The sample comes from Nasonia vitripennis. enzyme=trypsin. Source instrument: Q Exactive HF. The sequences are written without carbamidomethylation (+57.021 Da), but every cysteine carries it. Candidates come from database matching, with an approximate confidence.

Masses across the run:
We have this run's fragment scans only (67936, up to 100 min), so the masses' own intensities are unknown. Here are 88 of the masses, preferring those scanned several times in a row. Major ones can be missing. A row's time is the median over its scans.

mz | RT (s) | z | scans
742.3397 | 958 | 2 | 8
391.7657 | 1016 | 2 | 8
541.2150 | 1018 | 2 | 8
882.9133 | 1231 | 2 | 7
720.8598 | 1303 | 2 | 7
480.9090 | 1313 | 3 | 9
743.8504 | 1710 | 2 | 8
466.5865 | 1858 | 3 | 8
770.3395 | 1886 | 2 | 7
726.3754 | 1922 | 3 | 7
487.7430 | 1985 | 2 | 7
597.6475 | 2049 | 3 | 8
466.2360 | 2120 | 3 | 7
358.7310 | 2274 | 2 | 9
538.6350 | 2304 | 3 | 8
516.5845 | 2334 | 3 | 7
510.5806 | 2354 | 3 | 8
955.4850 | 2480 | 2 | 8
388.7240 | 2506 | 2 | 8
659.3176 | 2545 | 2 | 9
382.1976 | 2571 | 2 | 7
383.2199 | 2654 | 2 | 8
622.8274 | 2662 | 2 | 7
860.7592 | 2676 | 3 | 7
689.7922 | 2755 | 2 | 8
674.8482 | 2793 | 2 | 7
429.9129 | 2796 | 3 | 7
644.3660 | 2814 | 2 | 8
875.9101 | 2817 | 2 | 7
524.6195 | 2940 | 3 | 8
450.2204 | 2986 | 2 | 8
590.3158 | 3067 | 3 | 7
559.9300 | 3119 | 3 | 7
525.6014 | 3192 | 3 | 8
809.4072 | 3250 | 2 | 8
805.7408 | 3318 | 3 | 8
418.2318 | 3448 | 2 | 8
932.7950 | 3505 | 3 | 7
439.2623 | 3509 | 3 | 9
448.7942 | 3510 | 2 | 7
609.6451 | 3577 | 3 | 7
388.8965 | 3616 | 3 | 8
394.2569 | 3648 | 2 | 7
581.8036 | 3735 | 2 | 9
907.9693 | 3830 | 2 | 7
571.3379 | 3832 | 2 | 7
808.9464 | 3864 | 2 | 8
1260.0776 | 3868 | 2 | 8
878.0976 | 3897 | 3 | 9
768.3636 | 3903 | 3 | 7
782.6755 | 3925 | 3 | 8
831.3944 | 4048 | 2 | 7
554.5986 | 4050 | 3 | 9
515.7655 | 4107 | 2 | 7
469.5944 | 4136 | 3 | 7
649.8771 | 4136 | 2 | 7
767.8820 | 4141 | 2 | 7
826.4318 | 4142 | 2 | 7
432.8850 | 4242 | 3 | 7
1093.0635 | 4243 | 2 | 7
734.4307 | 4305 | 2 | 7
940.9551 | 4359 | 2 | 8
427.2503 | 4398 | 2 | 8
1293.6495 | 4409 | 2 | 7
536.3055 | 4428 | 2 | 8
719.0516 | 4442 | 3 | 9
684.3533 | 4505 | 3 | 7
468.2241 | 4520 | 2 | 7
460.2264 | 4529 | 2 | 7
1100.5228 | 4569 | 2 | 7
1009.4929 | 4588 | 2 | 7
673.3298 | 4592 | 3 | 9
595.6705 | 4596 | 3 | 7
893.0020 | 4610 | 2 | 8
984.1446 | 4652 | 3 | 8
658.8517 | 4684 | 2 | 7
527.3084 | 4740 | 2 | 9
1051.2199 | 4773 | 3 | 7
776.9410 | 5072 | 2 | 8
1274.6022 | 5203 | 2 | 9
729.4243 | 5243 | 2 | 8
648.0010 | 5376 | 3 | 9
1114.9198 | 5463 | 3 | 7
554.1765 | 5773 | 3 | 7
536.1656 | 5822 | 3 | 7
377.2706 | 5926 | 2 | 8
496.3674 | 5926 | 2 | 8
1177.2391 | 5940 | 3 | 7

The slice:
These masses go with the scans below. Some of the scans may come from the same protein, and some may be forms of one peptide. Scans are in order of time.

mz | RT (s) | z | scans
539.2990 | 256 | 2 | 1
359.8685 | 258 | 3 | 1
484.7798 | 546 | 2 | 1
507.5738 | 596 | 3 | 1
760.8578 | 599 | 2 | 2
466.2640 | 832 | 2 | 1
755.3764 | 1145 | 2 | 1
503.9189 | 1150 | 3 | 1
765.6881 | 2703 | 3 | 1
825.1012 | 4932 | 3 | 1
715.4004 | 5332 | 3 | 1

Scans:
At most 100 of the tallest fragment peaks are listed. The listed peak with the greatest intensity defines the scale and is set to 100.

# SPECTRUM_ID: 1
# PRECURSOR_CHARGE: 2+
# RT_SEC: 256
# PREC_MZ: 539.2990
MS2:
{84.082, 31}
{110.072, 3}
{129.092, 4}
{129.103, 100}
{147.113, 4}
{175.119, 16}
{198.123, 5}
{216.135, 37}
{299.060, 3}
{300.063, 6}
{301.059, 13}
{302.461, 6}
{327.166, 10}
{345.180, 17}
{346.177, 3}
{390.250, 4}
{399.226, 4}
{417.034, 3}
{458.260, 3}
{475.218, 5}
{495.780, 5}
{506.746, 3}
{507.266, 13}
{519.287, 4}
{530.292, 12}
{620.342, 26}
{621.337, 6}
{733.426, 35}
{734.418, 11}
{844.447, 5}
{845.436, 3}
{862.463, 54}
Proposed sequence: SKELTESKR
Confidence in the match: 0.99
Source protein: Uncharacterized protein (A0A7M7IX55)
Annotated peaks: 84.082 (imm(K-NH3)), 175.119 (y_1), 198.123 (b_2-H2O), 216.135 (b_2), 327.166 (b_3-H2O), 345.180 (b_3), 390.250 (y_3), 458.260 (b_4), 495.780 (y_8++), 519.287 (y_4), 530.292 (prec-H2O++), 620.342 (y_5), 733.426 (y_6), 844.447 (y_7-H2O), 845.436 (y_7-NH3), 862.463 (y_7)

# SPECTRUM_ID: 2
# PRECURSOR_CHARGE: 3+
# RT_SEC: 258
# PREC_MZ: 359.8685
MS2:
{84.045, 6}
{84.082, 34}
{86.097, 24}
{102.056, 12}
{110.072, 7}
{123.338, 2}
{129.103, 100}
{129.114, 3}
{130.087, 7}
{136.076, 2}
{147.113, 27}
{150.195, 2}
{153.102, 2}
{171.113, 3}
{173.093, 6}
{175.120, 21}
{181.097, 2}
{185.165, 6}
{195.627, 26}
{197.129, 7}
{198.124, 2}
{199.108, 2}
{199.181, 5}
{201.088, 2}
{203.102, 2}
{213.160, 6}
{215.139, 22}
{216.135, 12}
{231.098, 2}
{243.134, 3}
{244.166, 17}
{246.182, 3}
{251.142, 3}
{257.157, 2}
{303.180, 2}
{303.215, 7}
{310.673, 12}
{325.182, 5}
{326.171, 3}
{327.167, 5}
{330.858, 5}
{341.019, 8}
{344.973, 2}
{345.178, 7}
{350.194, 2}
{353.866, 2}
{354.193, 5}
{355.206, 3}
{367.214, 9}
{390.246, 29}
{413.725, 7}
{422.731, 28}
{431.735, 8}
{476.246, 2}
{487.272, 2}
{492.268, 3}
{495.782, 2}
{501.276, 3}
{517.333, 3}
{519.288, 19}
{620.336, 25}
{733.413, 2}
The same neutral mass as scan 1, at another charge and at about the same time. Shared peaks include that scan's b_2, b_3, y_1, y_3, y_4, y_5, y_6 and y_8++.
Proposed sequence: SKELTESKR
Confidence in the match: 0.99
Source protein: Uncharacterized protein (A0A7M7IX55)
Annotated peaks: 84.045 (imm(E-H2O)), 84.082 (imm(K-NH3)), 86.097 (imm(L/I)), 102.056 (imm(E)), 129.114 (imm(R)), 173.093 (b_3++), 175.120 (y_1), 195.627 (y_3++), 197.129 (LT-H2O internal), 198.124 (b_2-H2O), 199.108 (b_2-NH3), 203.102 (TE-CO internal), 215.139 (LT internal), 216.135 (b_2), 231.098 (TE internal), 243.134 (EL internal), 251.142 (y_4-H2O++), 303.215 (y_2), 310.673 (y_5++), 327.167 (b_3-H2O), 330.858 (y_8+++), 345.178 (b_3), 353.866 (prec-H2O+++), 354.193 (prec-NH3+++), 367.214 (y_6++), 390.246 (y_3), 422.731 (y_7-H2O++), 431.735 (y_7++), 487.272 (y_8-NH3++), 495.782 (y_8++), 501.276 (y_4-H2O), 519.288 (y_4), 620.336 (y_5), 733.413 (y_6)

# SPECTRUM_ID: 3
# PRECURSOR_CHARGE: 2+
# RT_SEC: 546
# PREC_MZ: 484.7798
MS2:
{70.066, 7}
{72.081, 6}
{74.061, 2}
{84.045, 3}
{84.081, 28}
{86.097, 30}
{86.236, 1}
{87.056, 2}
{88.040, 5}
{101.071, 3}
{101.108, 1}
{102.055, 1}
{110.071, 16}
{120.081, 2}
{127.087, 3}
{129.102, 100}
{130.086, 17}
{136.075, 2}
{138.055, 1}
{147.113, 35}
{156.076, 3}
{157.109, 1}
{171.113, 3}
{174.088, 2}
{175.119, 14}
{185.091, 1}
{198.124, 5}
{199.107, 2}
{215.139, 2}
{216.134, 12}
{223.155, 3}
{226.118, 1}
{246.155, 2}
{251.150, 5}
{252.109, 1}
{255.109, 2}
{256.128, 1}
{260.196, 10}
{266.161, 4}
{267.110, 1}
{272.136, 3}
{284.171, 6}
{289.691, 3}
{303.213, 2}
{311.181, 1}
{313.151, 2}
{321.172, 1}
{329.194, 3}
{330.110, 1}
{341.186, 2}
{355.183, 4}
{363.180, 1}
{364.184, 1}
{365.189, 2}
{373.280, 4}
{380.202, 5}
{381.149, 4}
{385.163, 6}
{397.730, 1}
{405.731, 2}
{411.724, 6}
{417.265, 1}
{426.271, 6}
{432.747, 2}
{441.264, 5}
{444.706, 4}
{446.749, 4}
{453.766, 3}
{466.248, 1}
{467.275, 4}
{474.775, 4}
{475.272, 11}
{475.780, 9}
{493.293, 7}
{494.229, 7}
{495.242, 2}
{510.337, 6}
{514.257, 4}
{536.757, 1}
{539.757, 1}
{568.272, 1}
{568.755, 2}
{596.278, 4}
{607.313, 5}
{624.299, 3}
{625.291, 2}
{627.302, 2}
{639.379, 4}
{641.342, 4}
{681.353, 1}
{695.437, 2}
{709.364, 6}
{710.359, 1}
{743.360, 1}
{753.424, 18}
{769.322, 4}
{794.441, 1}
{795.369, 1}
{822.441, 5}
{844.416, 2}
Proposed sequence: SKNEHLLK
Confidence in the match: 0.99
Source protein: Uncharacterized protein (A0A7M7IX55)
Annotated peaks: 84.045 (imm(E-H2O)), 84.081 (imm(K-NH3)), 86.097 (imm(L/I)), 87.056 (imm(N)), 101.108 (imm(K)), 102.055 (imm(E)), 110.071 (imm(H)), 129.102 (y_1-H2O), 130.086 (y_1-NH3), 147.113 (y_1), 198.124 (b_2-H2O), 199.107 (b_2-NH3), 216.134 (b_2), 260.196 (y_2), 313.151 (b_3-NH3), 355.183 (b_6++), 373.280 (y_3), 381.149 (NEH internal), 411.724 (b_7++), 432.747 (y_7-NH3++), 441.264 (y_7++), 475.780 (prec-H2O++), 510.337 (y_4), 596.278 (b_5), 639.379 (y_5), 709.364 (b_6), 753.424 (y_6), 822.441 (b_7)

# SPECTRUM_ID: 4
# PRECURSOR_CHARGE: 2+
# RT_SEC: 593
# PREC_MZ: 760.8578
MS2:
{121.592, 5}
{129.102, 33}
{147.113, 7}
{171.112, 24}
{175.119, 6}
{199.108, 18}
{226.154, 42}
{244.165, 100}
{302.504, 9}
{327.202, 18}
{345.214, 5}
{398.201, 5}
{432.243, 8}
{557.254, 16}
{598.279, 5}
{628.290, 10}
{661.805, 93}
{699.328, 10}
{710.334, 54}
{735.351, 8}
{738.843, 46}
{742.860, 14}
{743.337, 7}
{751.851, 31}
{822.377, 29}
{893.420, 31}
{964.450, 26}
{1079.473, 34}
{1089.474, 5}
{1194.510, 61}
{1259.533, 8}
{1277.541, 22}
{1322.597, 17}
Proposed sequence: TPKDDAASSSESTPK
Confidence in the match: 0.99
Source protein: Uncharacterized protein (A0A7M7IX55)
Annotated peaks: 129.102 (y_1-H2O), 147.113 (y_1), 171.112 (a_2), 199.108 (b_2), 226.154 (y_2-H2O), 244.165 (y_2), 327.202 (b_3), 345.214 (y_3), 432.243 (y_4), 557.254 (b_5), 598.279 (PKDDAA internal), 628.290 (b_6), 661.805 (y_13++), 699.328 (b_7), 710.334 (y_14++), 735.351 (y_7), 751.851 (prec-H2O++), 822.377 (y_8), 893.420 (y_9), 964.450 (y_10), 1079.473 (y_11), 1089.474 (b_11), 1194.510 (y_12), 1259.533 (b_13-H2O), 1277.541 (b_13), 1322.597 (y_13)

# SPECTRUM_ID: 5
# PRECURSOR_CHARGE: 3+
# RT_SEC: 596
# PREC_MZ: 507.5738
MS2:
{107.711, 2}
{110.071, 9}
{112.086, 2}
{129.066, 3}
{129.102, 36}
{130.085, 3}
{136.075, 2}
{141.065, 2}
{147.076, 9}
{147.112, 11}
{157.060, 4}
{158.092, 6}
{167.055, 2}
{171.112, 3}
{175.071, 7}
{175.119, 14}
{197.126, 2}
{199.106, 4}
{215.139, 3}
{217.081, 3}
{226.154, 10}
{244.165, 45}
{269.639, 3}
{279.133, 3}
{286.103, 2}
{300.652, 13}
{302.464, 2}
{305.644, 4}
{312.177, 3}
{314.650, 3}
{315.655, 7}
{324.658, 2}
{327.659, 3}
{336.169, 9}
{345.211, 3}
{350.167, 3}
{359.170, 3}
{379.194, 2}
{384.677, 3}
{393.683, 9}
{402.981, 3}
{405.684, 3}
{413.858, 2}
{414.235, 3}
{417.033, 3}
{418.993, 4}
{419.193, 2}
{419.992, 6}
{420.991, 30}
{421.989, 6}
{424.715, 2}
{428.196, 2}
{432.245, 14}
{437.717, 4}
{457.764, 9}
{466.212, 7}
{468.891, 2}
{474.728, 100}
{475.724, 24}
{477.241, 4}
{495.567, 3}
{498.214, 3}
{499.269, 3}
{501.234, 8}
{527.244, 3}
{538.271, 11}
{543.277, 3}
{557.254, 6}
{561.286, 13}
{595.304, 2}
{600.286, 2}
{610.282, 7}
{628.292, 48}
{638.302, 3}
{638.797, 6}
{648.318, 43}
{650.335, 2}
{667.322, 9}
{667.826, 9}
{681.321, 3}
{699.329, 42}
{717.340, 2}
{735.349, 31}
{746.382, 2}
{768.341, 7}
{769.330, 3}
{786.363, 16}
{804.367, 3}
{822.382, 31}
Same neutral mass as scan 4, at another charge and at about the same time. Shared peaks include that scan's b_6, b_7, y_1, y_2, y_3, y_4, y_7 and y_8.
Proposed sequence: TPKDDAASSSESTPK
Confidence in the match: 0.99
Source protein: Uncharacterized protein (A0A7M7IX55)
Annotated peaks: 129.102 (y_1-H2O), 130.085 (y_1-NH3), 147.076 (SS-CO internal), 147.112 (y_1), 157.060 (SS-H2O internal), 171.112 (a_2), 175.071 (SS internal), 199.106 (b_2), 217.081 (SE internal), 226.154 (y_2-H2O), 244.165 (y_2), 279.133 (b_5++), 305.644 (b_6-H2O++), 314.650 (b_6++), 315.655 (y_6-H2O++), 324.658 (y_6++), 345.211 (y_3), 350.167 (b_7++), 359.170 (y_7-H2O++), 384.677 (b_8-H2O++), 393.683 (b_8++), 414.235 (y_4-H2O), 428.196 (b_9-H2O++), 432.245 (y_4), 527.244 (PKDDA internal), 543.277 (y_5-H2O), 557.254 (b_5), 561.286 (y_5), 610.282 (b_6-H2O), 628.292 (b_6), 648.318 (y_6), 681.321 (b_7-H2O), 699.329 (b_7), 717.340 (y_7-H2O), 735.349 (y_7), 768.341 (b_8-H2O), 769.330 (b_8-NH3), 786.363 (b_8), 804.367 (y_8-H2O), 822.382 (y_8)

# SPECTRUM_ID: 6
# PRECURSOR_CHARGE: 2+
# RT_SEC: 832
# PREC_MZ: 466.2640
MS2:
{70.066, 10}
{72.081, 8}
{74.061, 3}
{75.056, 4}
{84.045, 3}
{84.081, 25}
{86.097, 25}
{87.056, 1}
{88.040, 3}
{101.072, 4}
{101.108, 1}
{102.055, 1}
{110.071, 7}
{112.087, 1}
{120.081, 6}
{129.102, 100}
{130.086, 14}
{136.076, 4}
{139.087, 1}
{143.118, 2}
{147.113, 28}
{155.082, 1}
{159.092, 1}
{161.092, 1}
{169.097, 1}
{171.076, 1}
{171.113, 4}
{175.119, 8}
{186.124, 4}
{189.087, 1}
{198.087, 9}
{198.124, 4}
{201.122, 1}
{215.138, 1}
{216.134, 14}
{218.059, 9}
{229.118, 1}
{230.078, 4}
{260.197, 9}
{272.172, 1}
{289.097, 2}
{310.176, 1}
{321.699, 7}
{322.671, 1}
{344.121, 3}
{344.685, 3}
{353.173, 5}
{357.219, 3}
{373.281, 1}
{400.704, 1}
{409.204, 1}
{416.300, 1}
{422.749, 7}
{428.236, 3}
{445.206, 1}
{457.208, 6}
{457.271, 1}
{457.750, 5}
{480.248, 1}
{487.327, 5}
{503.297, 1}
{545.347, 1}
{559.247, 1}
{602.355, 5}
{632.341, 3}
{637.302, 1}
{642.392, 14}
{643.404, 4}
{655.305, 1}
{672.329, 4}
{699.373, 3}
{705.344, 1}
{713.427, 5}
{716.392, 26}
Proposed sequence: SKNDNLLK
Confidence in the match: 0.99
Source protein: Uncharacterized protein (A0A7M7IX55)
Annotated peaks: 84.081 (imm(K-NH3)), 86.097 (imm(L/I)), 87.056 (imm(N)), 88.040 (imm(D)), 101.108 (imm(K)), 129.102 (y_1-H2O), 130.086 (y_1-NH3), 147.113 (y_1), 198.124 (b_2-H2O), 216.134 (b_2), 260.197 (y_2), 344.121 (NDN internal), 373.281 (y_3), 422.749 (y_7++), 445.206 (b_4), 457.750 (prec-NH3++), 487.327 (y_4), 559.247 (b_5), 602.355 (y_5), 655.305 (b_6-NH3), 672.329 (b_6), 699.373 (y_6-NH3), 716.392 (y_6)

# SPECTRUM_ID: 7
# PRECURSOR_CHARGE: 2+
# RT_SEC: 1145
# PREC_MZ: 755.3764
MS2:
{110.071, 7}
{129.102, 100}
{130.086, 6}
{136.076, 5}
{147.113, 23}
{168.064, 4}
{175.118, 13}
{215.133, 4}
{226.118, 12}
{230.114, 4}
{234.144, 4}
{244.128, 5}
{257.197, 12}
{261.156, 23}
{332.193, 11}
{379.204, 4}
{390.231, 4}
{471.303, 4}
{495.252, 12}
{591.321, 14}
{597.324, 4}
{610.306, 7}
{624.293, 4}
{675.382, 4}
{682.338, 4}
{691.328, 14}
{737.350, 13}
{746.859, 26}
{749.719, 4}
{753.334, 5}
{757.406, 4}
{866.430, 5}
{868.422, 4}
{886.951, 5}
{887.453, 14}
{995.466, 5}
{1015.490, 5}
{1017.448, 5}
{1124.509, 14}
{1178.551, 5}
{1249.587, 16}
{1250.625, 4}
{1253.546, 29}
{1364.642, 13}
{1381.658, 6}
Proposed sequence: KKEEELEEYANK
Confidence in the match: 0.99
Source protein: Uncharacterized protein (A0A7M7IX55)
Annotated peaks: 129.102 (y_1-H2O), 130.086 (y_1-NH3), 136.076 (imm(Y)), 147.113 (y_1), 244.128 (y_2-NH3), 257.197 (b_2), 261.156 (y_2), 332.193 (y_3), 379.204 (b_6++), 495.252 (y_4), 624.293 (y_5), 691.328 (y_11++), 746.859 (prec-NH3++), 753.334 (y_6), 757.406 (b_6), 866.430 (y_7), 995.466 (y_8), 1015.490 (b_8), 1124.509 (y_9), 1178.551 (b_9), 1249.587 (b_10), 1253.546 (y_10), 1364.642 (y_11-NH3), 1381.658 (y_11)

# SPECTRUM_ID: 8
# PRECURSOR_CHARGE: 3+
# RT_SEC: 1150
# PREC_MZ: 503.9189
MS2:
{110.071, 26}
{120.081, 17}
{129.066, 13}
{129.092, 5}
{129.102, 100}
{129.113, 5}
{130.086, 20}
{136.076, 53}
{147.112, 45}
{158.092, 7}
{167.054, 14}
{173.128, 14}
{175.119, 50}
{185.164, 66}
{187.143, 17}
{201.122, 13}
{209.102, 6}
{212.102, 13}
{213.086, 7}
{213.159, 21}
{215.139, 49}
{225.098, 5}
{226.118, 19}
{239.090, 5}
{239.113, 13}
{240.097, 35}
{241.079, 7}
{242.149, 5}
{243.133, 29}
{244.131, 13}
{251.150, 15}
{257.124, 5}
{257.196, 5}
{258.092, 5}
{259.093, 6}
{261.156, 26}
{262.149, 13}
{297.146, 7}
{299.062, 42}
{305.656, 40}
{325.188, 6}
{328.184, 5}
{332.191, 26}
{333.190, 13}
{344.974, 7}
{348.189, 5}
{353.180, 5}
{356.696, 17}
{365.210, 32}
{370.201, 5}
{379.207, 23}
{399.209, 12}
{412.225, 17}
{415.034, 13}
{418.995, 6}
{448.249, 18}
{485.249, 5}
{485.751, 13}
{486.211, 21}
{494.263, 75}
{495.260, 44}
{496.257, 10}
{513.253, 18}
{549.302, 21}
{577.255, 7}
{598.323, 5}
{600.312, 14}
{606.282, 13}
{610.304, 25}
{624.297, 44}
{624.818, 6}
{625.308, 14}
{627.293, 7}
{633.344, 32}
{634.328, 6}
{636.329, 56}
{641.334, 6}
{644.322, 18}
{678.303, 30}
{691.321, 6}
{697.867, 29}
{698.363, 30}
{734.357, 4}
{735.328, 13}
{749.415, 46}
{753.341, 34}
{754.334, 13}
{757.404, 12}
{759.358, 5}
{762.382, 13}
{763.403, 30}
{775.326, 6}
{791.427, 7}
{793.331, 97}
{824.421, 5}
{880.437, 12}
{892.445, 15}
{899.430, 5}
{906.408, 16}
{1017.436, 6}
The same neutral mass as scan 7, at another charge and at about the same time. Shared peaks include scan 7's b_6++, y_1, y_2, y_3, y_4, y_5, y_6 and y_11++.
Proposed sequence: KKEEELEEYANK
Confidence in the match: 0.99
Source protein: Uncharacterized protein (A0A7M7IX55)
Annotated peaks: 129.102 (b_2++), 130.086 (y_1-NH3), 136.076 (imm(Y)), 147.112 (y_1), 244.131 (y_2-NH3), 257.196 (b_2), 261.156 (y_2), 332.191 (y_3), 370.201 (b_6-H2O++), 379.207 (b_6++), 495.260 (y_4), 606.282 (y_5-H2O), 624.297 (y_5), 625.308 (b_10++), 627.293 (b_5-NH3), 644.322 (b_5), 691.321 (y_11++), 735.328 (y_6-H2O), 753.341 (y_6), 757.404 (b_6)

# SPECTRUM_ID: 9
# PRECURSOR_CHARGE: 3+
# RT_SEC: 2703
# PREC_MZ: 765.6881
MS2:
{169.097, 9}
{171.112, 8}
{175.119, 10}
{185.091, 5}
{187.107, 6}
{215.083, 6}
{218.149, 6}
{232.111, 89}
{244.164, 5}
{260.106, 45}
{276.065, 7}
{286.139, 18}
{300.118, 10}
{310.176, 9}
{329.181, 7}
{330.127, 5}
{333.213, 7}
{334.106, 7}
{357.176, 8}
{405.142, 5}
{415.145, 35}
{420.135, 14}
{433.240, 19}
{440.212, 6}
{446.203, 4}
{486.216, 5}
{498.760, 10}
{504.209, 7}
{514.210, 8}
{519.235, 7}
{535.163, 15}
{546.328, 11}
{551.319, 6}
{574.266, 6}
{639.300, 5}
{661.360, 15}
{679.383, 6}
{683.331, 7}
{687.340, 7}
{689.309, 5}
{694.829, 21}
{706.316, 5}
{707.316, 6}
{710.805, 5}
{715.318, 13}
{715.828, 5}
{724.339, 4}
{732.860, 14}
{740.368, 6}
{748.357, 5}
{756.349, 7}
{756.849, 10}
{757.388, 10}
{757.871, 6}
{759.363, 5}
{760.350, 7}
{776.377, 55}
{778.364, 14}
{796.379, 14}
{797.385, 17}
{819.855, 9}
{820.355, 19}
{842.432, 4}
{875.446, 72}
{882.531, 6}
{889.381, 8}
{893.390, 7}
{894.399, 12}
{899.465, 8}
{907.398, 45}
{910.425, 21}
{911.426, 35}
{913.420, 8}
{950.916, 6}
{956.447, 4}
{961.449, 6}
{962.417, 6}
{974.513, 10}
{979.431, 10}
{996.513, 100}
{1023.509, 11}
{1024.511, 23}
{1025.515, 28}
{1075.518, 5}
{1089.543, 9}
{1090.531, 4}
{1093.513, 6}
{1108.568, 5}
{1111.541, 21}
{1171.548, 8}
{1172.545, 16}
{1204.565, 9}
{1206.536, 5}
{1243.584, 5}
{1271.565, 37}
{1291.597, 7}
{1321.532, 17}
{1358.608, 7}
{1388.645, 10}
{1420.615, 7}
Proposed sequence: SKSDTSTAEPSDDVVDDISQAK
Confidence in the match: 0.99
Source protein: Uncharacterized protein (A0A7M7IX55)
Annotated peaks: 218.149 (y_2), 286.139 (b_3-NH3), 300.118 (PSD internal), 329.181 (y_3-NH3), 330.127 (DDV internal), 415.145 (PSDD internal), 433.240 (y_4), 514.210 (PSDDV internal), 519.235 (b_5), 546.328 (y_5), 661.360 (y_6), 689.309 (b_7-H2O), 694.829 (y_13++), 707.316 (b_7), 710.805 (b_14++), 759.363 (y_14++), 760.350 (b_15++), 776.377 (y_7), 778.364 (b_8), 875.446 (y_8), 889.381 (b_9-H2O), 907.398 (b_9), 974.513 (y_9), 1089.543 (y_10), 1204.565 (y_11), 1291.597 (y_12), 1321.532 (b_13), 1388.645 (y_13), 1420.615 (b_14)
Another precursor seems to contribute: CVCDPGYQQLYK, charge 2, m/z 765.84; its peaks: 260.106 (b_2), 310.176 (y_2), 420.135 (b_3), 535.163 (b_4), 551.319 (y_4), 899.465 (y_7), 996.513 (y_8), 1111.541 (y_9), 1271.565 (y_10)

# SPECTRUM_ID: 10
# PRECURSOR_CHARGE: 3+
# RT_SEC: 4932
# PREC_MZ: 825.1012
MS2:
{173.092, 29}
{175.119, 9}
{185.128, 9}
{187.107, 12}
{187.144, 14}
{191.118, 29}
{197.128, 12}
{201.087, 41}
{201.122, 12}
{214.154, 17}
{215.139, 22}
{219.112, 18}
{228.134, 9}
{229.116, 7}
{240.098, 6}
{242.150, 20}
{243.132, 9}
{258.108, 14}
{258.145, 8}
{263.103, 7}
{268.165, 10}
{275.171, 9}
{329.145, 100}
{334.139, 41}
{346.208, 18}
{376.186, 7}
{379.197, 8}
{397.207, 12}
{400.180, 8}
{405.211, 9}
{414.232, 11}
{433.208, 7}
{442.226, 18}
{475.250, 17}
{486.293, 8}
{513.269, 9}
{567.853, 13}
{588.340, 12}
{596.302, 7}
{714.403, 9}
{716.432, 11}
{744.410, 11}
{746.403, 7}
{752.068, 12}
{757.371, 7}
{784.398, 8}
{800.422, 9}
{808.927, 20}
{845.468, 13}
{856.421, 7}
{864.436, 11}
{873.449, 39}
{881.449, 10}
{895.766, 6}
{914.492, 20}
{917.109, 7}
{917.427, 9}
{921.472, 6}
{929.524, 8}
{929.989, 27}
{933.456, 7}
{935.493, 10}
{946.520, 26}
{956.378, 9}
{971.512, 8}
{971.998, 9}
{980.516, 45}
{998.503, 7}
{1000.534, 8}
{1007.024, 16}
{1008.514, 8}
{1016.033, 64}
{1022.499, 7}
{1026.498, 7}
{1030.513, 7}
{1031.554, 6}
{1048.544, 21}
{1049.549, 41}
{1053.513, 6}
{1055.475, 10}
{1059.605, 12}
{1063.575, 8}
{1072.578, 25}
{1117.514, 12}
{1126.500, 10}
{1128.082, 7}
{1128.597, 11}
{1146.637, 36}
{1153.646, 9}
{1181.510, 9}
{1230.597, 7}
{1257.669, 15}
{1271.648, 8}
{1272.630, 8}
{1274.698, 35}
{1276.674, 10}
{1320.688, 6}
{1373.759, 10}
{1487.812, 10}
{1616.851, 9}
Proposed sequence: AEQIATLEENVQSLTEKLEAQK with an M+1 precursor
Confidence in the match: 0.99
Source protein: Uncharacterized protein (A0A7M7IX55)
Annotated peaks: 173.092 (a_2), 185.128 (IA internal), 187.144 (TL-CO internal), 197.128 (TL-H2O internal), 201.087 (b_2), 201.122 (SL internal), 214.154 (QI-CO internal), 215.139 (TL internal), 228.134 (VQ internal), 240.098 (EQ-H2O internal), 242.150 (QI internal), 243.132 (LE internal), 258.108 (EQ internal), 258.145 (y_2-NH3), 275.171 (y_2), 329.145 (b_3), 346.208 (y_3), 414.232 (y_7-H2O++), 442.226 (b_4), 475.250 (y_4), 513.269 (b_5), 588.340 (y_5), 596.302 (b_6-H2O), 716.432 (y_6), 744.410 (y_13++), 800.422 (y_14-NH3++), 808.927 (y_14++), 845.468 (y_7), 864.436 (y_15-H2O++), 873.449 (y_15++), 921.472 (y_16-NH3++), 929.989 (y_16++), 946.520 (y_8), 971.512 (y_17-H2O++), 971.998 (y_17-NH3++), 980.516 (y_17++), 1007.024 (y_18-H2O++), 1016.033 (y_18++), 1059.605 (y_9), 1063.575 (y_19-H2O++), 1072.578 (y_19++), 1128.082 (y_20-NH3++), 1146.637 (y_10), 1257.669 (y_11-NH3), 1274.698 (y_11), 1373.759 (y_12), 1487.812 (y_13), 1616.851 (y_14)

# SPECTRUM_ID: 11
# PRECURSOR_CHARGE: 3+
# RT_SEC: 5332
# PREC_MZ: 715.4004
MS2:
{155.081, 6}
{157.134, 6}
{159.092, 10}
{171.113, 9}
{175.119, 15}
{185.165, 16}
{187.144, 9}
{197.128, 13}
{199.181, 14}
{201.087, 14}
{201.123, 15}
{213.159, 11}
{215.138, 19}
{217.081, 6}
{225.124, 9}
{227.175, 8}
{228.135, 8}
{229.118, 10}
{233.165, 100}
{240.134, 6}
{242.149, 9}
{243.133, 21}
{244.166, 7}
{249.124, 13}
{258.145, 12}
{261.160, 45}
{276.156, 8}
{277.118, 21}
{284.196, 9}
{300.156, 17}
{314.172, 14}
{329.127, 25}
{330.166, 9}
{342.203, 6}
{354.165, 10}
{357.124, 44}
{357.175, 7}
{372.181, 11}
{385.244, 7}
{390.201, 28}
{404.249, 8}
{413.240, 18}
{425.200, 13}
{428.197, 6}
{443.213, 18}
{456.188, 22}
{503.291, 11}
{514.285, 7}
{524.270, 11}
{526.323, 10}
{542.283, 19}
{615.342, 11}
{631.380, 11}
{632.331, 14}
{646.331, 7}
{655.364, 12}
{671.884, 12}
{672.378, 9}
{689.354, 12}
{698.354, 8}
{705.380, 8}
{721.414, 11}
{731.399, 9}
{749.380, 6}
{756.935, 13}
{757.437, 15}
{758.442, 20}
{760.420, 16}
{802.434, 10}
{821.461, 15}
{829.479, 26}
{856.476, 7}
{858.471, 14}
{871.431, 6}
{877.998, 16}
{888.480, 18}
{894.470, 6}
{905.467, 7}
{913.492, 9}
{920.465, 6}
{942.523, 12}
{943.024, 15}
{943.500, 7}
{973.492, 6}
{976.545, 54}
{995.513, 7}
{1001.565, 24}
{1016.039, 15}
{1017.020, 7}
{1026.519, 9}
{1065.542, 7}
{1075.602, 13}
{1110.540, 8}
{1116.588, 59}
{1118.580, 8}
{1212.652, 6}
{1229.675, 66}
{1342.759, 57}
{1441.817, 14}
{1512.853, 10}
Proposed sequence: IFELEAVIIDLQENLKEK
Confidence in the match: 0.99
Source protein: Uncharacterized protein (A0A7M7IX55)
Annotated peaks: 171.113 (AV internal), 185.165 (VI-CO internal), 199.181 (II-CO internal), 201.087 (EA internal), 201.123 (ID-CO internal), 213.159 (VI internal), 215.138 (EL-CO internal), 225.124 (EL-H2O internal), 227.175 (II internal), 228.135 (NL internal), 229.118 (ID internal), 233.165 (a_2), 242.149 (LQ internal), 243.133 (EL internal), 249.124 (FE-CO internal), 258.145 (y_2-H2O), 261.160 (b_2), 276.156 (y_2), 277.118 (FE internal), 284.196 (AVI internal), 300.156 (EAV internal), 314.172 (LEA internal), 342.203 (IID internal), 357.175 (DLQ internal), 390.201 (b_3), 404.249 (y_3), 413.240 (LEAV internal), 443.213 (ELEA internal), 503.291 (b_4), 615.342 (y_10++), 631.380 (y_5), 632.331 (b_5), 671.884 (y_11++), 721.414 (y_12++), 756.935 (y_13++), 757.437 (y_13++ M+1), 760.420 (y_6), 802.434 (b_7), 821.461 (y_14++), 877.998 (y_15++), 888.480 (y_7), 942.523 (y_16++), 943.024 (y_16++ M+1), 1001.565 (y_8), 1116.588 (y_9), 1212.652 (y_10-NH3), 1229.675 (y_10), 1342.759 (y_11), 1441.817 (y_12), 1512.853 (y_13)

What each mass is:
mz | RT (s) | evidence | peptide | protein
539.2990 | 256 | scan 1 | SKELTESKR | Uncharacterized protein (A0A7M7IX55)
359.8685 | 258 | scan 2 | SKELTESKR | Uncharacterized protein (A0A7M7IX55)
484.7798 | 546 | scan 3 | SKNEHLLK | Uncharacterized protein (A0A7M7IX55)
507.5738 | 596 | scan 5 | TPKDDAASSSESTPK | Uncharacterized protein (A0A7M7IX55)
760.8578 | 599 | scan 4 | TPKDDAASSSESTPK | Uncharacterized protein (A0A7M7IX55)
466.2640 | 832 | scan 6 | SKNDNLLK | Uncharacterized protein (A0A7M7IX55)
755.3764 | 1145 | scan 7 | KKEEELEEYANK | Uncharacterized protein (A0A7M7IX55)
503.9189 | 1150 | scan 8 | KKEEELEEYANK | Uncharacterized protein (A0A7M7IX55)
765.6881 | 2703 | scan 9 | SKSDTSTAEPSDDVVDDISQAK | Uncharacterized protein (A0A7M7IX55)
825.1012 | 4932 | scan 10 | AEQIATLEENVQSLTEKLEAQK with an M+1 precursor | Uncharacterized protein (A0A7M7IX55)
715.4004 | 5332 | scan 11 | IFELEAVIIDLQENLKEK | Uncharacterized protein (A0A7M7IX55)

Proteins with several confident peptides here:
- Scans 1, 2, 3, 4, 5, 6, 7, 8, 9, 10 and 11: 8 peptides of Uncharacterized protein (A0A7M7IX55). These scans cover residues 63-74, 87-123, 147-155, 212-229, 281-288, 294-315 and 355-362 of its 3258 residues.